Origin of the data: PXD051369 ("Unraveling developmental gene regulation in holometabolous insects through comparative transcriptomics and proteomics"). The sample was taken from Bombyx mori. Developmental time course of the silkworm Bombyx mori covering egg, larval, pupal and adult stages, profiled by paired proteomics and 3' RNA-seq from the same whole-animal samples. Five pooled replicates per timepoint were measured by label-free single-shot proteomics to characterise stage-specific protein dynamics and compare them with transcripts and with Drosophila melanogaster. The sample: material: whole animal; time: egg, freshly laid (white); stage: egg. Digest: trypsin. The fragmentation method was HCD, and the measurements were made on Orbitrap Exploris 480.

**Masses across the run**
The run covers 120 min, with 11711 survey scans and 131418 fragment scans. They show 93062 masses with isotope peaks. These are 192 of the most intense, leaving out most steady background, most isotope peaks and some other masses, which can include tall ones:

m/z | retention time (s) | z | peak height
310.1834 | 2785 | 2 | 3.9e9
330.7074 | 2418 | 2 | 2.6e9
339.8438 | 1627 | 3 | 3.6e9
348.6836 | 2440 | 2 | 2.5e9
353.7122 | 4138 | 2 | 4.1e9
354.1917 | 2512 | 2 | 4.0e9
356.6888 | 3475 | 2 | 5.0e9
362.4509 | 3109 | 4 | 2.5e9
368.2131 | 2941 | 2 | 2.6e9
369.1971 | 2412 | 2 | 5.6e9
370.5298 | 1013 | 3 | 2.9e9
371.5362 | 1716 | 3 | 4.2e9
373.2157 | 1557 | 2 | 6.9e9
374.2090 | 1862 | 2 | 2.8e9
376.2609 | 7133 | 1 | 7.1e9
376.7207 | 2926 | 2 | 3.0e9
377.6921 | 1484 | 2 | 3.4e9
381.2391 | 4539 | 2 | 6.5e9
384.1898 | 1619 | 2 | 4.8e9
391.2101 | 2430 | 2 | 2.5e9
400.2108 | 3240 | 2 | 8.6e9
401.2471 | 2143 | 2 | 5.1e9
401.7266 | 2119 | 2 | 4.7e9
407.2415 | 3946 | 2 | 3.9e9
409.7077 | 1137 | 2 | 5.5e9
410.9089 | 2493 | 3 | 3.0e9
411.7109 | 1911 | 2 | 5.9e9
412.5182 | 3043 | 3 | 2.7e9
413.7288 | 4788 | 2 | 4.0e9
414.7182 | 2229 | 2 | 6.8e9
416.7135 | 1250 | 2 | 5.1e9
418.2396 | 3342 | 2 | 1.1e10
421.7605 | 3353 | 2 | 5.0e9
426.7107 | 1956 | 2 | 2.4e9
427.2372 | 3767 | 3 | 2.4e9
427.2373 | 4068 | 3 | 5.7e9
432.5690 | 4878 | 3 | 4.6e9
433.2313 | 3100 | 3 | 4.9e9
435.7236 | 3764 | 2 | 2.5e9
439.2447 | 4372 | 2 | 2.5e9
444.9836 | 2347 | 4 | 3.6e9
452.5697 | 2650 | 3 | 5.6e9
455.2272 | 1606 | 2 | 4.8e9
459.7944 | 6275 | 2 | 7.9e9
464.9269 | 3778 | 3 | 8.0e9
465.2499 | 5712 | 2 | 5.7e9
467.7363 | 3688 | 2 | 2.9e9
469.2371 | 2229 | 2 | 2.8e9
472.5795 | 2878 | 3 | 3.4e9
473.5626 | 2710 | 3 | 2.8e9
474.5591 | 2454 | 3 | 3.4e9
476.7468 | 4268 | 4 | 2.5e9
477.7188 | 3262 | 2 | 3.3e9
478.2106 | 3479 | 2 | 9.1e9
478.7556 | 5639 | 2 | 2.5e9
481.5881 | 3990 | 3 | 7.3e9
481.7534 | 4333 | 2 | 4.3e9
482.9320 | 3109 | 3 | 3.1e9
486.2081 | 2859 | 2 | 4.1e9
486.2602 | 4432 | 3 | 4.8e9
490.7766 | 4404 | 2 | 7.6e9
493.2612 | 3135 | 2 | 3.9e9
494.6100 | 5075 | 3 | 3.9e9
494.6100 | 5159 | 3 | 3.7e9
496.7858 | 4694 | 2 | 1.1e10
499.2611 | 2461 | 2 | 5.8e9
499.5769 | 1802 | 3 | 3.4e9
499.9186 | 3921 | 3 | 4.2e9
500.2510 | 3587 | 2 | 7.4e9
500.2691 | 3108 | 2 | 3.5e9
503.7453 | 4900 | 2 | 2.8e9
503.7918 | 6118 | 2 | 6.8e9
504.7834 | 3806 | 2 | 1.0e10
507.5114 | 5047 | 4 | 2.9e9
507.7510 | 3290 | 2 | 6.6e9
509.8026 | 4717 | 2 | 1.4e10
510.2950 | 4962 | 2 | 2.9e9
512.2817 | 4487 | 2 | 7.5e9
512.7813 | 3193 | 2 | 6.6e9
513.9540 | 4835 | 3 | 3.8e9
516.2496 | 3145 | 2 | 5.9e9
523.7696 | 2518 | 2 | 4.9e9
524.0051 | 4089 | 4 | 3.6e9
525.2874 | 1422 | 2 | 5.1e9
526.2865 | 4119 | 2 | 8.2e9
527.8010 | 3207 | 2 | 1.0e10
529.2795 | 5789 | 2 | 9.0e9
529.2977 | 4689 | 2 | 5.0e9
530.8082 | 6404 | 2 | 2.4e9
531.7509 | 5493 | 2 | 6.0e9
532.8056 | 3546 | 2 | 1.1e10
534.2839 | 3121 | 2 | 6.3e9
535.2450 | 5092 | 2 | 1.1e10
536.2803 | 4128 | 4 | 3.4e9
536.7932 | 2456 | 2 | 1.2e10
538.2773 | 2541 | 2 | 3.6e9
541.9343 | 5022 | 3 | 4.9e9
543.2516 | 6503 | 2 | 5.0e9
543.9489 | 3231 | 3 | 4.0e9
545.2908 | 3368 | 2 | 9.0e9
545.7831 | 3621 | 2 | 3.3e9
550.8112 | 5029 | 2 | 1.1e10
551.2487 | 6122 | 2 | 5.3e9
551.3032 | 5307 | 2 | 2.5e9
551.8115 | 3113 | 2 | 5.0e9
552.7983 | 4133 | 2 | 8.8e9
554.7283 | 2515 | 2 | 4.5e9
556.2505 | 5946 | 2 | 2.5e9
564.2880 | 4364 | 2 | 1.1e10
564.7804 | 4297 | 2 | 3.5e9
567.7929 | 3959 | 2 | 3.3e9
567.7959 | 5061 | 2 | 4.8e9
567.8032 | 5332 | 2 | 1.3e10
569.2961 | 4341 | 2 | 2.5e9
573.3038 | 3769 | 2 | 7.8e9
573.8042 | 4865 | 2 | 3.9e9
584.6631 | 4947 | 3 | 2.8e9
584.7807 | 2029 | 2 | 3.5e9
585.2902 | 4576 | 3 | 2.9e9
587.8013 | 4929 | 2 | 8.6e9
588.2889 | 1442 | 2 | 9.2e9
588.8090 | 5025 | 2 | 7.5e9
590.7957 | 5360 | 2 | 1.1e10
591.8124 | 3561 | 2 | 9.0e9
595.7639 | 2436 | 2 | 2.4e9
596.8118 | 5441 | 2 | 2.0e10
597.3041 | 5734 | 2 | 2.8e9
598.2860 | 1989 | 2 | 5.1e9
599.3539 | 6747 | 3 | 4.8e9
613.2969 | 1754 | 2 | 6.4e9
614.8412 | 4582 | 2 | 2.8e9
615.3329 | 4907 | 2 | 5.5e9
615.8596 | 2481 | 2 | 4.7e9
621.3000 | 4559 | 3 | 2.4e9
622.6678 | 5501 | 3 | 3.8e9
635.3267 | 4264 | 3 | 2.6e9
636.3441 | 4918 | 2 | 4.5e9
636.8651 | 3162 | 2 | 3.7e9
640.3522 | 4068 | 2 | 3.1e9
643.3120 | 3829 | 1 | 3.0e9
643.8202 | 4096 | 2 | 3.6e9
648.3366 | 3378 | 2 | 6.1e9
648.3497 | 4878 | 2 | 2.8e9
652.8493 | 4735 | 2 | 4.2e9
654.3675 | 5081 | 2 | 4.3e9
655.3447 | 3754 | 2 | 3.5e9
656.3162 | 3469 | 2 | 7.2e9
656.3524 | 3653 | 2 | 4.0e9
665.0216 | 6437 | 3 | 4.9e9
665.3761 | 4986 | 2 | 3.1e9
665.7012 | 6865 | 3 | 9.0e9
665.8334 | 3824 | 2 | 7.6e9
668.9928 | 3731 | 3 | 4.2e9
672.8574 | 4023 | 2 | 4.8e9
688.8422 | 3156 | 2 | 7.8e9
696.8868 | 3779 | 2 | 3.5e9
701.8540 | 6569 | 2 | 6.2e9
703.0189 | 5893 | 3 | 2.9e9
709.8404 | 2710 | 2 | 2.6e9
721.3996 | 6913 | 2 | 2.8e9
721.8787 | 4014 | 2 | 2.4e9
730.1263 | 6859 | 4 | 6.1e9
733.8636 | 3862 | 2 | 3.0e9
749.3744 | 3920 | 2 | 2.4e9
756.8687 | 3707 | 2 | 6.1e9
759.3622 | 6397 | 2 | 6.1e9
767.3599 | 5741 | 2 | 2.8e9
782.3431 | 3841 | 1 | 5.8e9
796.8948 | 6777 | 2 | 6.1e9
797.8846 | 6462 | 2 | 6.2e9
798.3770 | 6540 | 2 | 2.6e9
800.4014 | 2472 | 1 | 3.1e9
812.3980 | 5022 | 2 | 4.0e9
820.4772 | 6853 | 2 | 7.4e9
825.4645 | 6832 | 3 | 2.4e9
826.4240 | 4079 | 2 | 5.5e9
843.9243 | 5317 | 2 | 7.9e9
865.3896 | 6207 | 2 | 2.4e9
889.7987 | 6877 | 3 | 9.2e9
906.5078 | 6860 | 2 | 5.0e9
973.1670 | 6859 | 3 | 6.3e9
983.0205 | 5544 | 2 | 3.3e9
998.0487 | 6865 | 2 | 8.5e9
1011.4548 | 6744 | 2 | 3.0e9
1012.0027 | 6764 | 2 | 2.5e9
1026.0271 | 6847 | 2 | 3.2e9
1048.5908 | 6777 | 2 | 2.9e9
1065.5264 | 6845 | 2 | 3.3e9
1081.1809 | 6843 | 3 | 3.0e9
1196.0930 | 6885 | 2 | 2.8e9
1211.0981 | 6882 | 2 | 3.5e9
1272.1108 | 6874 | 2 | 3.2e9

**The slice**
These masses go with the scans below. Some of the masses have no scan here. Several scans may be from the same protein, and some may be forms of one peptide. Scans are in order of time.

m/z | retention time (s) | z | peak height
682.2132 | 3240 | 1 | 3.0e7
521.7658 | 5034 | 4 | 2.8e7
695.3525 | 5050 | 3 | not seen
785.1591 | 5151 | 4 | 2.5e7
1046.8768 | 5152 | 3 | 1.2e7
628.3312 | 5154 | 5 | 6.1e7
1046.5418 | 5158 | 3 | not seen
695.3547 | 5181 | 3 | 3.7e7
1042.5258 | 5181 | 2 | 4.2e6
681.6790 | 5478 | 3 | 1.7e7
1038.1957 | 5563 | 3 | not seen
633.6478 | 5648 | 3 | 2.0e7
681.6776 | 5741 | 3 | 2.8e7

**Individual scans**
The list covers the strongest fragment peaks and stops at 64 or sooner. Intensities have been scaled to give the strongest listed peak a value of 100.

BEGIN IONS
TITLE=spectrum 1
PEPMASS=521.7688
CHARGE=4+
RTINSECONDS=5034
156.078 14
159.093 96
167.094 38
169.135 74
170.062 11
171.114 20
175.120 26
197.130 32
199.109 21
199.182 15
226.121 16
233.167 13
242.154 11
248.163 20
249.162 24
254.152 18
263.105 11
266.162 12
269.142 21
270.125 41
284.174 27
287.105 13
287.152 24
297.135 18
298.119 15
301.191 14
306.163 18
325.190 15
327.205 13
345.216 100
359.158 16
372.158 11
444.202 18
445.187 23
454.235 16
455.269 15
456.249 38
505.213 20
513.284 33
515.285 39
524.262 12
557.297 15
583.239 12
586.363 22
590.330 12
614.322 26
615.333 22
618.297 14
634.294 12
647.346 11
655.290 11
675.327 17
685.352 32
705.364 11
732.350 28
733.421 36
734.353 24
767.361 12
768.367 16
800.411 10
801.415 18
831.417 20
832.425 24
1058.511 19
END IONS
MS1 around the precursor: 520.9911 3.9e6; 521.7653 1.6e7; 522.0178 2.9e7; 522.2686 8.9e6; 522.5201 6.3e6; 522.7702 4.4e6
Best hit: VAYH[Carbamidomethyl]FGVPVGAEWTGTAHK
Conf.: outside chance
Other candidates: nothing close
Interpreted peaks: 159.093 -> Imm-W, 171.114 -> b2, 254.152 -> internal-GVP, 266.162 -> y2-H2O, 284.174 -> y2, 325.190 -> internal-PVGA, 454.235 -> internal-PVGAE, 456.249 -> y4, 513.284 -> y5, 614.322 -> y6, 675.327 -> b5, 705.364 -> y14++, 732.350 -> b6, 800.411 -> y7, 831.417 -> b7

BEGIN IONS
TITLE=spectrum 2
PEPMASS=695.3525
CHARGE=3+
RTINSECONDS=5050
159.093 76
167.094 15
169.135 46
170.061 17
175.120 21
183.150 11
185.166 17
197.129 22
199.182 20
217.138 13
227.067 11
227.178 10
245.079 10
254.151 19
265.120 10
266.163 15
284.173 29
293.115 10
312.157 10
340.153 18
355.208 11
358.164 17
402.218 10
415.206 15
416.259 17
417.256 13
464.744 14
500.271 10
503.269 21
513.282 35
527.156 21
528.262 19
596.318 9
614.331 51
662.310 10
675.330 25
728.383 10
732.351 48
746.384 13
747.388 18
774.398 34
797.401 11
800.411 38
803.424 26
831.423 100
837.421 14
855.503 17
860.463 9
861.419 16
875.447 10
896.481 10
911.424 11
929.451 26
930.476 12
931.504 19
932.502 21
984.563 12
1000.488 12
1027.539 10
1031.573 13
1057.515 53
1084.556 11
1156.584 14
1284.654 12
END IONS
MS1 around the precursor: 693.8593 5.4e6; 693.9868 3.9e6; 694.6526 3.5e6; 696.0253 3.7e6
Best hit: [Carbamidomethyl]-VAYHFGVPVGAEWTGTAHK
Conf.: uncertain
Other candidates: VAYH[Carbamidomethyl]FGVPVGAEWTGTAHK (outside chance)
Interpreted peaks for the first candidate: 159.093 -> Imm-W, 169.135 -> internal-VP-CO, 197.129 -> internal-VP, 254.151 -> internal-GVP, 266.163 -> y2-H2O, 284.173 -> y2, 355.208 -> y3, 464.744 -> b8++, 513.282 -> y5, 528.262 -> b4, 596.318 -> y6-H2O, 614.331 -> y6, 675.330 -> b5, 732.351 -> b6, 800.411 -> y7, 803.424 -> a7, 831.423 -> b7, 929.451 -> y8, 1000.488 -> y9, 1027.539 -> b9, 1057.515 -> y10, 1084.556 -> b10, 1156.584 -> y11, 1284.654 -> b12

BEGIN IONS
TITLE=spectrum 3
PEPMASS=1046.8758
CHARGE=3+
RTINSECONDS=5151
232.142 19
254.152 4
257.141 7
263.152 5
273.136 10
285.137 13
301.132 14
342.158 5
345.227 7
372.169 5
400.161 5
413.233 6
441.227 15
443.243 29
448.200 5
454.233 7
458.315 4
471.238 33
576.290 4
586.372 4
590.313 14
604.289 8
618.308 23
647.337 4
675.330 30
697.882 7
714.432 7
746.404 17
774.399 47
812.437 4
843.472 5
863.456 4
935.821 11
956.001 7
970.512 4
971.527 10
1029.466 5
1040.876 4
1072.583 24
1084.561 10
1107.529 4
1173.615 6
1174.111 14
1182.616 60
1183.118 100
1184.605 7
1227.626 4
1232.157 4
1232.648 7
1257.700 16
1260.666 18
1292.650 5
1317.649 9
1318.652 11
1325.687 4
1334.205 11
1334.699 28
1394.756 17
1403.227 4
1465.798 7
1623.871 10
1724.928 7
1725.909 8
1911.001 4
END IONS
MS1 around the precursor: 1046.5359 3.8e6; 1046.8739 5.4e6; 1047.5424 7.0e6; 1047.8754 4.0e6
Best hit: VAYHFGVPVGAEWTGTAHK[Carboxymethyl]TQEQQLIGR
Conf.: outside chance
Other candidates: nothing close
Interpreted peaks: 232.142 -> y2, 254.152 -> internal-GVP, 257.141 -> internal-HF-CO, 273.136 -> internal-YH-CO, 285.137 -> internal-HF, 301.132 -> internal-YH, 342.158 -> internal-HFG, 345.227 -> y3, 372.169 -> internal-AYH, 413.233 -> y7-H2O++, 441.227 -> internal-HFGV, 443.243 -> a4, 448.200 -> internal-YHF, 454.233 -> internal-PVGAE, 458.315 -> y4, 471.238 -> b4, 586.372 -> y5, 590.313 -> a5, 618.308 -> b5, 647.337 -> a6, 675.330 -> b6, 714.432 -> y6, 746.404 -> a7, 774.399 -> b7, 843.472 -> y7, 863.456 -> y15++, 971.527 -> y8, 1040.876 -> parent-H2O+++, 1072.583 -> y9, 1174.111 -> y21-H2O++, 1183.118 -> y21++, 1227.626 -> b12, 1232.648 -> y22++, 1325.687 -> y24-H2O++, 1334.699 -> y24++, 1403.227 -> y25++, 1725.909 -> y15

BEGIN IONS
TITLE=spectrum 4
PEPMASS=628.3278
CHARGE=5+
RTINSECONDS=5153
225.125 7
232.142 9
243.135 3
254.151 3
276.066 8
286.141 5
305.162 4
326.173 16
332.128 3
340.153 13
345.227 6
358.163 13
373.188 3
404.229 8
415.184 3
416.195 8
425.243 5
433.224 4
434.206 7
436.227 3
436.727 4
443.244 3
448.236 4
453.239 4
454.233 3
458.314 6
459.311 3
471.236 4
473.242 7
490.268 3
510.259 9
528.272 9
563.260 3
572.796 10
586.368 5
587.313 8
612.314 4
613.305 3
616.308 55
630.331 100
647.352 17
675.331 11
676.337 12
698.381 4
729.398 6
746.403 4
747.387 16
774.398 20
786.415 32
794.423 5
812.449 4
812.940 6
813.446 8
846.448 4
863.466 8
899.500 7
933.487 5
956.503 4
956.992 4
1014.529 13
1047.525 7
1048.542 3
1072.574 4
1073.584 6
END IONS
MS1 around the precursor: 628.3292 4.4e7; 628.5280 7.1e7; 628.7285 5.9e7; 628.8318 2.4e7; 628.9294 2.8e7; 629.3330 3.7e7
Best hit: VAYHFGVPVGAEWTGTAHK[Carbamidomethyl]TQEQQLIGR
Conf.: outside chance
Other candidates: VAYHFGVPVGAEWTGTAH[Carbamidomethyl]KTQEQQLIGR (outside chance)
Interpreted peaks for the first candidate: 232.142 -> y2, 345.227 -> y3, 436.227 -> b8++, 443.244 -> a4, 458.314 -> y4, 471.236 -> b4, 528.272 -> y9-NH3++, 586.368 -> y5, 675.331 -> b6, 746.403 -> a7, 774.398 -> b7, 812.449 -> y14++, 1047.525 -> y18-NH3++, 1072.574 -> y9

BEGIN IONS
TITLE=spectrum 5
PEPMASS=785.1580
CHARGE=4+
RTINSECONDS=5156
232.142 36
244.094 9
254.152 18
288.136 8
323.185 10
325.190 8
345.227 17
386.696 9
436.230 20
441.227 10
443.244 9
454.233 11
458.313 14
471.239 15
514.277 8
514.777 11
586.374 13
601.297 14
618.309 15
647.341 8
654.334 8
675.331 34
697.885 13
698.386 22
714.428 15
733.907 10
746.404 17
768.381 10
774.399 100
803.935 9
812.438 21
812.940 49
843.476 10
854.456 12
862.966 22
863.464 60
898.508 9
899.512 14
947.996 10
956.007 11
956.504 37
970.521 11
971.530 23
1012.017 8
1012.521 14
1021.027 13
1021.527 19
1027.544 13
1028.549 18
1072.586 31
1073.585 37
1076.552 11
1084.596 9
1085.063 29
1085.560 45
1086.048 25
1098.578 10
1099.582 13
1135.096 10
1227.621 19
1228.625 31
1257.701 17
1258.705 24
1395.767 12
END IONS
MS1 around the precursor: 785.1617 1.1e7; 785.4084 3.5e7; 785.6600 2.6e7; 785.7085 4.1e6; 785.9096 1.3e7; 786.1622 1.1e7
Best hit: VAYHFGVPVGAEWTGTAHK[Carbamidomethyl]TQEQQLIGR
Conf.: favoured
Other candidates: nothing close
Interpreted peaks: 232.142 -> y2, 254.152 -> internal-GVP, 288.136 -> internal-WT, 323.185 -> internal-HK[Carbamidomethyl], 325.190 -> internal-PVGA, 345.227 -> y3, 436.230 -> b8++, 441.227 -> internal-HFGV, 443.244 -> a4, 454.233 -> internal-PVGAE, 458.313 -> y4, 471.239 -> b4, 514.277 -> b10++, 586.374 -> y5, 618.309 -> b5, 675.331 -> b6, 697.885 -> y11++, 714.428 -> y6, 746.404 -> a7, 774.399 -> b7, 812.438 -> y14++, 843.476 -> y7, 854.456 -> y15-NH3++, 862.966 -> y15++, 956.007 -> y16++, 970.521 -> b9, 971.530 -> y8, 1012.017 -> y17-NH3++, 1012.521 -> y17-NH3++ isotope, 1027.544 -> b10, 1072.586 -> y9, 1073.585 -> y9 isotope, 1098.578 -> b11, 1099.582 -> b11 isotope, 1227.621 -> b12, 1257.701 -> y10, 1258.705 -> y10 isotope

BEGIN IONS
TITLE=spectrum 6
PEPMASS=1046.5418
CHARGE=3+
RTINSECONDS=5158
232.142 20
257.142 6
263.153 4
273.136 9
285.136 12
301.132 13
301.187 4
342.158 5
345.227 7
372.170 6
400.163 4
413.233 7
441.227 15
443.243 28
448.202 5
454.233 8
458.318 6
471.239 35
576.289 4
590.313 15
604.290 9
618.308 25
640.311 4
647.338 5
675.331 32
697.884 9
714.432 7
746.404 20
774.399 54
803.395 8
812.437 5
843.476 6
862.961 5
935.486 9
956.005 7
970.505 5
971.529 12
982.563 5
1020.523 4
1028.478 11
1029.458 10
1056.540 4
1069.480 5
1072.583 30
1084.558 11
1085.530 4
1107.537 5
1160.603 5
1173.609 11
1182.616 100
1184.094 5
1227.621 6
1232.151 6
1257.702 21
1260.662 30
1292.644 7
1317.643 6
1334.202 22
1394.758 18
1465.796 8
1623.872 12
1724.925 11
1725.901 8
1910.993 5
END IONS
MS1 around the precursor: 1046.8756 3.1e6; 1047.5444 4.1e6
Best hit: VAYHFGVPVGAEWTGTAHK[Carbamidomethyl]TQEQQLIGR
Conf.: probable
Other candidates: nothing close
Interpreted peaks: 232.142 -> y2, 257.142 -> internal-HF-CO, 273.136 -> internal-YH-CO, 285.136 -> internal-HF, 301.132 -> internal-YH, 342.158 -> internal-HFG, 345.227 -> y3, 372.170 -> internal-AYH, 413.233 -> y7-H2O++, 441.227 -> internal-HFGV, 443.243 -> a4, 448.202 -> internal-YHF, 454.233 -> internal-PVGAE, 471.239 -> b4, 590.313 -> a5, 618.308 -> b5, 640.311 -> internal-PVGAEW, 647.338 -> a6, 675.331 -> b6, 697.884 -> y11++, 714.432 -> y6, 746.404 -> a7, 774.399 -> b7, 812.437 -> y14++, 843.476 -> y7, 862.961 -> y15++, 935.486 -> y25+++, 956.005 -> y16++, 971.529 -> y8, 1020.523 -> y17++, 1072.583 -> y9, 1084.558 -> y19++, 1173.609 -> y21-H2O++, 1182.616 -> y21++, 1227.621 -> b12, 1232.151 -> y22++, 1257.702 -> y10, 1260.662 -> y23++, 1334.202 -> y24++, 1394.758 -> y11, 1465.796 -> y12, 1623.872 -> y14, 1724.925 -> y15, 1910.993 -> y16

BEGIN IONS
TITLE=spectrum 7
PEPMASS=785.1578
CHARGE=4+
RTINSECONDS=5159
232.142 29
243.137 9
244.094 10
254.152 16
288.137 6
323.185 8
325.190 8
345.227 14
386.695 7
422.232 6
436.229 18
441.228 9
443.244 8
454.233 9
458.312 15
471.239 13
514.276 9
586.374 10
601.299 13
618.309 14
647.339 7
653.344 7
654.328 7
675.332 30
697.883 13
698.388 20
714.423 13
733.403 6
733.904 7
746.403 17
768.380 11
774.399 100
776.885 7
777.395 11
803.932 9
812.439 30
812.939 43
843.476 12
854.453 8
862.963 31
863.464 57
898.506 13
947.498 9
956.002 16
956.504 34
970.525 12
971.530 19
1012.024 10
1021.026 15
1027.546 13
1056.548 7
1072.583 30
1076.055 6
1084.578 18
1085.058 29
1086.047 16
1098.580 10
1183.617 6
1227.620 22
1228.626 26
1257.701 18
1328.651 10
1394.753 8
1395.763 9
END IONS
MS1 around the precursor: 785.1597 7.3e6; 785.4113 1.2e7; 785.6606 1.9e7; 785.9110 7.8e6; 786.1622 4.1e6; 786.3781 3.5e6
Same neutral mass as scan 6, in a different charge state and at about the same time. Shared peaks include scan 6's y8, y9, y10, y11, y11++, y14++, y15++ and y16++.
Best hit: VAYHFGVPVGAEWTGTAHK[Carbamidomethyl]TQEQQLIGR
Conf.: probable
Other candidates: nothing close
Interpreted peaks: 232.142 -> y2, 254.152 -> internal-GVP, 288.137 -> internal-WT, 323.185 -> internal-HK[Carbamidomethyl], 325.190 -> internal-PVGA, 345.227 -> y3, 436.229 -> b8++, 441.228 -> internal-HFGV, 443.244 -> a4, 454.233 -> internal-PVGAE, 458.312 -> y4, 471.239 -> b4, 514.276 -> b10++, 586.374 -> y5, 618.309 -> b5, 647.339 -> a6, 675.332 -> b6, 697.883 -> y11++, 698.388 -> y11++ isotope, 733.403 -> y12++, 733.904 -> y12++ isotope, 746.403 -> a7, 774.399 -> b7, 803.932 -> y14-NH3++, 812.439 -> y14++, 812.939 -> y14++ isotope, 843.476 -> y7, 854.453 -> y15-NH3++, 862.963 -> y15++, 863.464 -> y15++ isotope, 947.498 -> y16-NH3++, 956.002 -> y16++, 956.504 -> y16++ isotope, 970.525 -> b9, 971.530 -> y8, 1027.546 -> b10, 1072.583 -> y9, 1098.580 -> b11, 1227.620 -> b12, 1228.626 -> b12 isotope, 1257.701 -> y10, 1394.753 -> y11, 1395.763 -> y11 isotope

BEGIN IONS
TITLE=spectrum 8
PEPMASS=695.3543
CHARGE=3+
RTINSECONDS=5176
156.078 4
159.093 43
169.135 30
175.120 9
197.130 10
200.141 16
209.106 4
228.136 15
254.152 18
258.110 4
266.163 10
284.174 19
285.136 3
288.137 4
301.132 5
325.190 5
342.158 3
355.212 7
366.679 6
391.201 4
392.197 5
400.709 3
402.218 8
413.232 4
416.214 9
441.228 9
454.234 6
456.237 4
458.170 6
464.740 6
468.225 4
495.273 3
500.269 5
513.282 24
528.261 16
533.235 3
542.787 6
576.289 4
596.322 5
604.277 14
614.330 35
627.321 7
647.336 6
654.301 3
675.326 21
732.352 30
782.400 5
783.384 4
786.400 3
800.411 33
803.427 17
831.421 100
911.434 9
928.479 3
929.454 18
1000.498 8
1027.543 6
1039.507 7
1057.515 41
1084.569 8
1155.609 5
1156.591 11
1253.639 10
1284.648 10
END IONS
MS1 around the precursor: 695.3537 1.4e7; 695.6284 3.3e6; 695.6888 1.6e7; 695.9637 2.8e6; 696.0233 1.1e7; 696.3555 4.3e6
Best hit: [Carbamidomethyl]-VAYHFGVPVGAEWTGTAHK
Conf.: favoured
Other candidates: nothing close
Interpreted peaks: 159.093 -> Imm-W, 169.135 -> internal-VP-CO, 197.130 -> internal-VP, 200.141 -> a2, 209.106 -> internal-AH, 228.136 -> b2, 254.152 -> internal-GVP, 258.110 -> internal-GAE, 266.163 -> y2-H2O, 284.174 -> y2, 285.136 -> internal-HF, 288.137 -> internal-WT, 301.132 -> internal-YH, 325.190 -> internal-PVGA, 342.158 -> internal-HFG, 355.212 -> y3, 366.679 -> b6++, 391.201 -> b3, 392.197 -> y7-NH3++, 400.709 -> y7++, 416.214 -> b7++, 441.228 -> internal-HFGV, 454.234 -> internal-PVGAE, 464.740 -> b8++, 495.273 -> y5-H2O, 500.269 -> a4, 513.282 -> y5, 528.261 -> b4, 542.787 -> b10++, 596.322 -> y6-H2O, 614.330 -> y6, 627.321 -> y12++, 647.336 -> a5, 675.326 -> b5, 732.352 -> b6, 782.400 -> y7-H2O, 783.384 -> y7-NH3, 800.411 -> y7, 803.427 -> a7, 831.421 -> b7, 928.479 -> b8, 929.454 -> y8, 1000.498 -> y9, 1027.543 -> b9, 1039.507 -> y10-H2O, 1057.515 -> y10, 1084.569 -> b10, 1155.609 -> b11, 1156.591 -> y11, 1253.639 -> y12, 1284.648 -> b12

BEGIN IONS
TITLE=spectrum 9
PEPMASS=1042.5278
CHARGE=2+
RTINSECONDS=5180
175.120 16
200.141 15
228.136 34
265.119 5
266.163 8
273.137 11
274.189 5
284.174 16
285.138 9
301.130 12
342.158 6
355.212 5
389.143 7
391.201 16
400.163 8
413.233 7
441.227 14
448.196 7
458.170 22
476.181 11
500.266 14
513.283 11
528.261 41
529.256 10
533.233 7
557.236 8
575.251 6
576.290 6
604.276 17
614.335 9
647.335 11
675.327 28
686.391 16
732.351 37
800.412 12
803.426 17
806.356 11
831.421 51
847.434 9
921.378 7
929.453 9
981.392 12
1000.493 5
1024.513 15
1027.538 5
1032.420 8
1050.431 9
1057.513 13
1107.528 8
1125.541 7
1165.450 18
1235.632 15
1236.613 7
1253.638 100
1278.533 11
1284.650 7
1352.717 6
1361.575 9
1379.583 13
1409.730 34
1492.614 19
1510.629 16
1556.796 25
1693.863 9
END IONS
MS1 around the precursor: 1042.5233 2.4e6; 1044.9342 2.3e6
Best hit: [Carbamidomethyl]-VAYHFGVPVGAEWTGTAHK
Conf.: favoured
Other candidates: nothing close
Interpreted peaks: 200.141 -> a2, 228.136 -> b2, 266.163 -> y2-H2O, 273.137 -> internal-YH-CO, 284.174 -> y2, 285.138 -> internal-HF, 301.130 -> internal-YH, 342.158 -> internal-HFG, 355.212 -> y3, 391.201 -> b3, 441.227 -> internal-HFGV, 500.266 -> a4, 513.283 -> y5, 528.261 -> b4, 529.256 -> y10++, 614.335 -> y6, 647.335 -> a5, 675.327 -> b5, 732.351 -> b6, 800.412 -> y7, 803.426 -> a7, 831.421 -> b7, 847.434 -> y16++, 929.453 -> y8, 1000.493 -> y9, 1027.538 -> b9, 1057.513 -> y10, 1235.632 -> y12-H2O, 1236.613 -> y12-NH3, 1253.638 -> y12, 1284.650 -> b12, 1352.717 -> y13, 1409.730 -> y14, 1556.796 -> y15, 1693.863 -> y16

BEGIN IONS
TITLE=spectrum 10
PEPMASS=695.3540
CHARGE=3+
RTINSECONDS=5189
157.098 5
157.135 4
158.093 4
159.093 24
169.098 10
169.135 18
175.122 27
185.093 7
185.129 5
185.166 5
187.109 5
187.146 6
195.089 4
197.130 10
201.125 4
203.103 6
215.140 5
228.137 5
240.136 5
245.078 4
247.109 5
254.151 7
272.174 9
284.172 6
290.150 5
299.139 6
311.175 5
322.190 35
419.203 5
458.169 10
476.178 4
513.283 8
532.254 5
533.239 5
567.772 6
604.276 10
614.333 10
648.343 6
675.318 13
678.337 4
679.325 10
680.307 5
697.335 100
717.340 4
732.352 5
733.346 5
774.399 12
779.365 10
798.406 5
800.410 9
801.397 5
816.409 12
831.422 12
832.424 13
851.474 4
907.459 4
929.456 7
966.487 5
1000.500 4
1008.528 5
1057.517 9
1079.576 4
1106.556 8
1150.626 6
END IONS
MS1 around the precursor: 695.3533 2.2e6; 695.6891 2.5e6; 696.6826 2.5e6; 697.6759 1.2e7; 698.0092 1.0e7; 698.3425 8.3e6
Best hit: [Carbamidomethyl]-VAYHFGVPVGAEWTGTAHK
Conf.: favoured
Other candidates: VAYH[Carbamidomethyl]FGVPVGAEWTGTAHK (outside chance)
Interpreted peaks for the first candidate: 157.098 -> b1, 159.093 -> Imm-W, 228.137 -> b2, 284.172 -> y2, 513.283 -> y5, 614.333 -> y6, 732.352 -> b6, 800.410 -> y7, 831.422 -> b7, 929.456 -> y8, 1000.500 -> y9, 1057.517 -> y10

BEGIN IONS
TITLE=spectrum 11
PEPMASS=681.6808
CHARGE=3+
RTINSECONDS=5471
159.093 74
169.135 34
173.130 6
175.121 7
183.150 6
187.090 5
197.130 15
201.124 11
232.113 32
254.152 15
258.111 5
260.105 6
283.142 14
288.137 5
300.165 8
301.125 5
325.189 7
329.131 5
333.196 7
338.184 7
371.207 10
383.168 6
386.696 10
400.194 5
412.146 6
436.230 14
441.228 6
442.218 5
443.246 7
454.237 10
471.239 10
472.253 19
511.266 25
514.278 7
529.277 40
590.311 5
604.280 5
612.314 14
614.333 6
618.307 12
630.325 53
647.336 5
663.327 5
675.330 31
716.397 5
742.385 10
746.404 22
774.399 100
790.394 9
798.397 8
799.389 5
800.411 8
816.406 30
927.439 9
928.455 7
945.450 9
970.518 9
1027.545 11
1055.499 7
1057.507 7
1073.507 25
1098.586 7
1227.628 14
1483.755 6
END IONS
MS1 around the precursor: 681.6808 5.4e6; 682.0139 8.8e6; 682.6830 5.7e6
Best hit: none found

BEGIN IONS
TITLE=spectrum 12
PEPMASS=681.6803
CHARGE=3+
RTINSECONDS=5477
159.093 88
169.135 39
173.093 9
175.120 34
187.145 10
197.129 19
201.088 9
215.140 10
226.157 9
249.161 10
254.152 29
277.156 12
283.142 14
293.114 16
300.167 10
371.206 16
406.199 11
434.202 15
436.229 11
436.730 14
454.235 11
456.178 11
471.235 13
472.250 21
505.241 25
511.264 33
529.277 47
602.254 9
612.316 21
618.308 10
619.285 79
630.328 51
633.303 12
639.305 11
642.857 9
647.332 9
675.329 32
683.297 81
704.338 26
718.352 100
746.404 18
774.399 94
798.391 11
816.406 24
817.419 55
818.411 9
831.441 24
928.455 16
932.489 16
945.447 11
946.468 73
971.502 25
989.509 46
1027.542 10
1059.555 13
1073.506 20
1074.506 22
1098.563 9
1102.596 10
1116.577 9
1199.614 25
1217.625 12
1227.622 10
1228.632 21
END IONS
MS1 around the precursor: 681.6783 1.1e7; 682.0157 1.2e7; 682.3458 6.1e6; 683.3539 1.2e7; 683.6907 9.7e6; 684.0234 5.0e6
Best hit: VAYHFGVPVGAEWTGTAH[Oxidation]K
Conf.: uncertain
Other candidates: nothing close
Interpreted peaks: 159.093 -> Imm-W, 254.152 -> internal-GVP, 283.142 -> y2-NH3, 300.167 -> y2, 371.206 -> y3, 436.229 -> b8++, 454.235 -> internal-PVGAE, 471.235 -> b4, 472.250 -> y4, 511.264 -> y5-H2O, 529.277 -> y5, 612.316 -> y6-H2O, 618.308 -> b5, 630.328 -> y6, 647.332 -> a6, 675.329 -> b6, 746.404 -> a7, 774.399 -> b7, 798.391 -> y7-H2O, 816.406 -> y7, 928.455 -> y17-NH3++, 945.447 -> y8, 1027.542 -> b10, 1073.506 -> y10, 1074.506 -> y10 isotope, 1227.622 -> b12

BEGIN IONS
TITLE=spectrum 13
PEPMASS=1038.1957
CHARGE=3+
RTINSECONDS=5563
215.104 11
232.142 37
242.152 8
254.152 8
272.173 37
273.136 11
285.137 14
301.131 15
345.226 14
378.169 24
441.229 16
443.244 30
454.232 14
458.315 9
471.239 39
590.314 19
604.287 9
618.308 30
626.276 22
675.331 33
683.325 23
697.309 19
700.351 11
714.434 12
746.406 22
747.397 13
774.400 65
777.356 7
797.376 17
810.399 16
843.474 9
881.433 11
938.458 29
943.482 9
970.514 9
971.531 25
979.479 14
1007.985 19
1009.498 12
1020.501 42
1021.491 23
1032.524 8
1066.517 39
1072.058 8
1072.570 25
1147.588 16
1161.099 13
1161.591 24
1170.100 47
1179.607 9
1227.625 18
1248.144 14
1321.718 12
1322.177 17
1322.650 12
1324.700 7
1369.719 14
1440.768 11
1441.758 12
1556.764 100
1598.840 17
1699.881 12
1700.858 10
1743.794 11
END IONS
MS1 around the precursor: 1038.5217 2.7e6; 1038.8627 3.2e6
Best hit: unknown

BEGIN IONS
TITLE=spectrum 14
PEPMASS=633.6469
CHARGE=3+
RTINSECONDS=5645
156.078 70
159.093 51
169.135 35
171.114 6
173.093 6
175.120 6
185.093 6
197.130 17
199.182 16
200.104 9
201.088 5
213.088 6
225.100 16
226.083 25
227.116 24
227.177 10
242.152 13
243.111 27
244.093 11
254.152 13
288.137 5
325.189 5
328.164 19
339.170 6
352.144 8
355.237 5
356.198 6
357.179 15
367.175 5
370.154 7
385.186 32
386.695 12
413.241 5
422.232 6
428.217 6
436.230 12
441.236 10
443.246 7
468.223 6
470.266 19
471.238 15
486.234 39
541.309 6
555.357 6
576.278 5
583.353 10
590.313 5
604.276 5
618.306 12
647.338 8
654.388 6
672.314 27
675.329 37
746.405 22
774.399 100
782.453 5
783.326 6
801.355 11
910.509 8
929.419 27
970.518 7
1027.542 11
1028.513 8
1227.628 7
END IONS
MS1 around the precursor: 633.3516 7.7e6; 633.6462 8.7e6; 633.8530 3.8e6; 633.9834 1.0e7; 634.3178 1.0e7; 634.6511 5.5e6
Against scan 7, this peptide measures about 1238.68 Da lighter. Shared peaks include that scan's b4, b5, b6, b7, b8++, b9, b10 and b12.
Best hit: VAYHFGVPVGAEWTGTAH
Conf.: secure
Other candidates: nothing close
Interpreted peaks: 156.078 -> y1, 159.093 -> Imm-W, 169.135 -> internal-VP-CO, 171.114 -> b2, 173.093 -> internal-TA, 197.130 -> internal-VP, 201.088 -> internal-AE, 227.116 -> y2, 254.152 -> internal-GVP, 288.137 -> internal-WT, 325.189 -> internal-PVGA, 328.164 -> y3, 357.179 -> internal-VGAE, 367.175 -> y4-H2O, 385.186 -> y4, 436.230 -> b8++, 443.246 -> a4, 468.223 -> y5-H2O, 471.238 -> b4, 486.234 -> y5, 590.313 -> a5, 618.306 -> b5, 647.338 -> a6, 672.314 -> y6, 675.329 -> b6, 746.405 -> a7, 774.399 -> b7, 801.355 -> y7, 929.419 -> y9, 970.518 -> b9, 1027.542 -> b10, 1227.628 -> b12

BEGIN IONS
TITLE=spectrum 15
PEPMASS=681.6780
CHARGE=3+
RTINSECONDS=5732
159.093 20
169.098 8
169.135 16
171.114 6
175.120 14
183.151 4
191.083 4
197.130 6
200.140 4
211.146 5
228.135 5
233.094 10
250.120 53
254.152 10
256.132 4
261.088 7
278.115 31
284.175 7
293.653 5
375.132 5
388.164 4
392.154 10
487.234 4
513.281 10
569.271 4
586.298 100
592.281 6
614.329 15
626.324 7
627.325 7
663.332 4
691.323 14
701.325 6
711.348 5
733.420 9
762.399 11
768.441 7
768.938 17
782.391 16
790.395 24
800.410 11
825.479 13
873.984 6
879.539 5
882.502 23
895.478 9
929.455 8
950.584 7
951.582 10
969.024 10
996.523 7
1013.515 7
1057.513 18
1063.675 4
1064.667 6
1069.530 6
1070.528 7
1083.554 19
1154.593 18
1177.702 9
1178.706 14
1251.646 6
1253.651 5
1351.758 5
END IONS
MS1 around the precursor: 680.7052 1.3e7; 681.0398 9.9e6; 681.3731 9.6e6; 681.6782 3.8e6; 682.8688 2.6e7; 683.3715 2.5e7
Best hit: VAYH[Oxidation]FGVPVGAEWTGTAHK
Conf.: favoured
Other candidates: nothing close
Interpreted peaks: 159.093 -> Imm-W, 171.114 -> b2, 228.135 -> internal-VGA, 254.152 -> internal-GVP, 284.175 -> y2, 388.164 -> internal-AYH[Oxidation], 487.234 -> b4, 513.281 -> y5, 614.329 -> y6, 627.325 -> y12++, 663.332 -> a6, 691.323 -> b6, 762.399 -> a7, 790.395 -> b7, 800.410 -> y7, 929.455 -> y8, 1057.513 -> y10

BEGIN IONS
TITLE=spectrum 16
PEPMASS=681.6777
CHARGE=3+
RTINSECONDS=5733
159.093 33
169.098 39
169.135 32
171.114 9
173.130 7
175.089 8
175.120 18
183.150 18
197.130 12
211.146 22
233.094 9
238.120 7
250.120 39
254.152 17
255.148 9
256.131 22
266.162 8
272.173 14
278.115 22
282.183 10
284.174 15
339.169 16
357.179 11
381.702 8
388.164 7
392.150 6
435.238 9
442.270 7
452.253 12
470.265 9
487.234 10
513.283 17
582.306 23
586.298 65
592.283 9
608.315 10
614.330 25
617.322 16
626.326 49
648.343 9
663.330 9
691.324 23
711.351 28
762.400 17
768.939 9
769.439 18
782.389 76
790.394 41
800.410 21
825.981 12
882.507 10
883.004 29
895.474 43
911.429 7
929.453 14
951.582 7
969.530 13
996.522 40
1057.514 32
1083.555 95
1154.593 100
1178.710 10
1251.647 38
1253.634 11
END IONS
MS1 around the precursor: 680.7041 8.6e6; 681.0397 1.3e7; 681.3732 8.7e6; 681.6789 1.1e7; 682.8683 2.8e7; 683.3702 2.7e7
Best hit: VAYH[Oxidation]FGVPVGAEWTGTAHK
Conf.: favoured
Other candidates: nothing close
Interpreted peaks: 159.093 -> Imm-W, 171.114 -> b2, 254.152 -> internal-GVP, 266.162 -> y2-H2O, 284.174 -> y2, 357.179 -> internal-VGAE, 388.164 -> internal-AYH[Oxidation], 487.234 -> b4, 513.283 -> y5, 614.330 -> y6, 663.330 -> a6, 691.324 -> b6, 762.400 -> a7, 790.394 -> b7, 800.410 -> y7, 929.453 -> y8, 1057.514 -> y10, 1253.634 -> y12

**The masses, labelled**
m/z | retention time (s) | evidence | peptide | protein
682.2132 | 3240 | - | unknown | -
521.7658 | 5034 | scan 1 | VAYH[Carbamidomethyl]FGVPVGAEWTGTAHK (only a guess) | VG, if the peptide is right
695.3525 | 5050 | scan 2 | [Carbamidomethyl]-VAYHFGVPVGAEWTGTAHK (only a guess) | VG, if the peptide is right
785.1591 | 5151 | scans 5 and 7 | VAYHFGVPVGAEWTGTAHK[Carbamidomethyl]TQEQQLIGR | VG
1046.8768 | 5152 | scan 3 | VAYHFGVPVGAEWTGTAHK[Carboxymethyl]TQEQQLIGR (only a guess) | VG, if the peptide is right
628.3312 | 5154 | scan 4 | VAYHFGVPVGAEWTGTAHK[Carbamidomethyl]TQEQQLIGR (only a guess) | VG, if the peptide is right
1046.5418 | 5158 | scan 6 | VAYHFGVPVGAEWTGTAHK[Carbamidomethyl]TQEQQLIGR | VG
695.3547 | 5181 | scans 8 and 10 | [Carbamidomethyl]-VAYHFGVPVGAEWTGTAHK (site uncertain) | VG
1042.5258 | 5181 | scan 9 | [Carbamidomethyl]-VAYHFGVPVGAEWTGTAHK (uncertain) | VG, if the peptide is right
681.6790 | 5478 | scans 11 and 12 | VAYHFGVPVGAEWTGTAH[Oxidation]K (only a guess) | VG, if the peptide is right
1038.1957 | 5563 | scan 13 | unknown | -
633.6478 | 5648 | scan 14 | VAYHFGVPVGAEWTGTAH | VG
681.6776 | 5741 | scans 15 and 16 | VAYH[Oxidation]FGVPVGAEWTGTAHK (uncertain) | VG, if the peptide is right

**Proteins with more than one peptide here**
- Scans 6, 7, 10 and 14: 3 peptides of Vitellogenin (VG, Q27309). These scans cover residues 226-253 of its 1782 residues. Scans 1, 2, 3, 4, 5, 8, 9, 12, 15 and 16 may belong here too.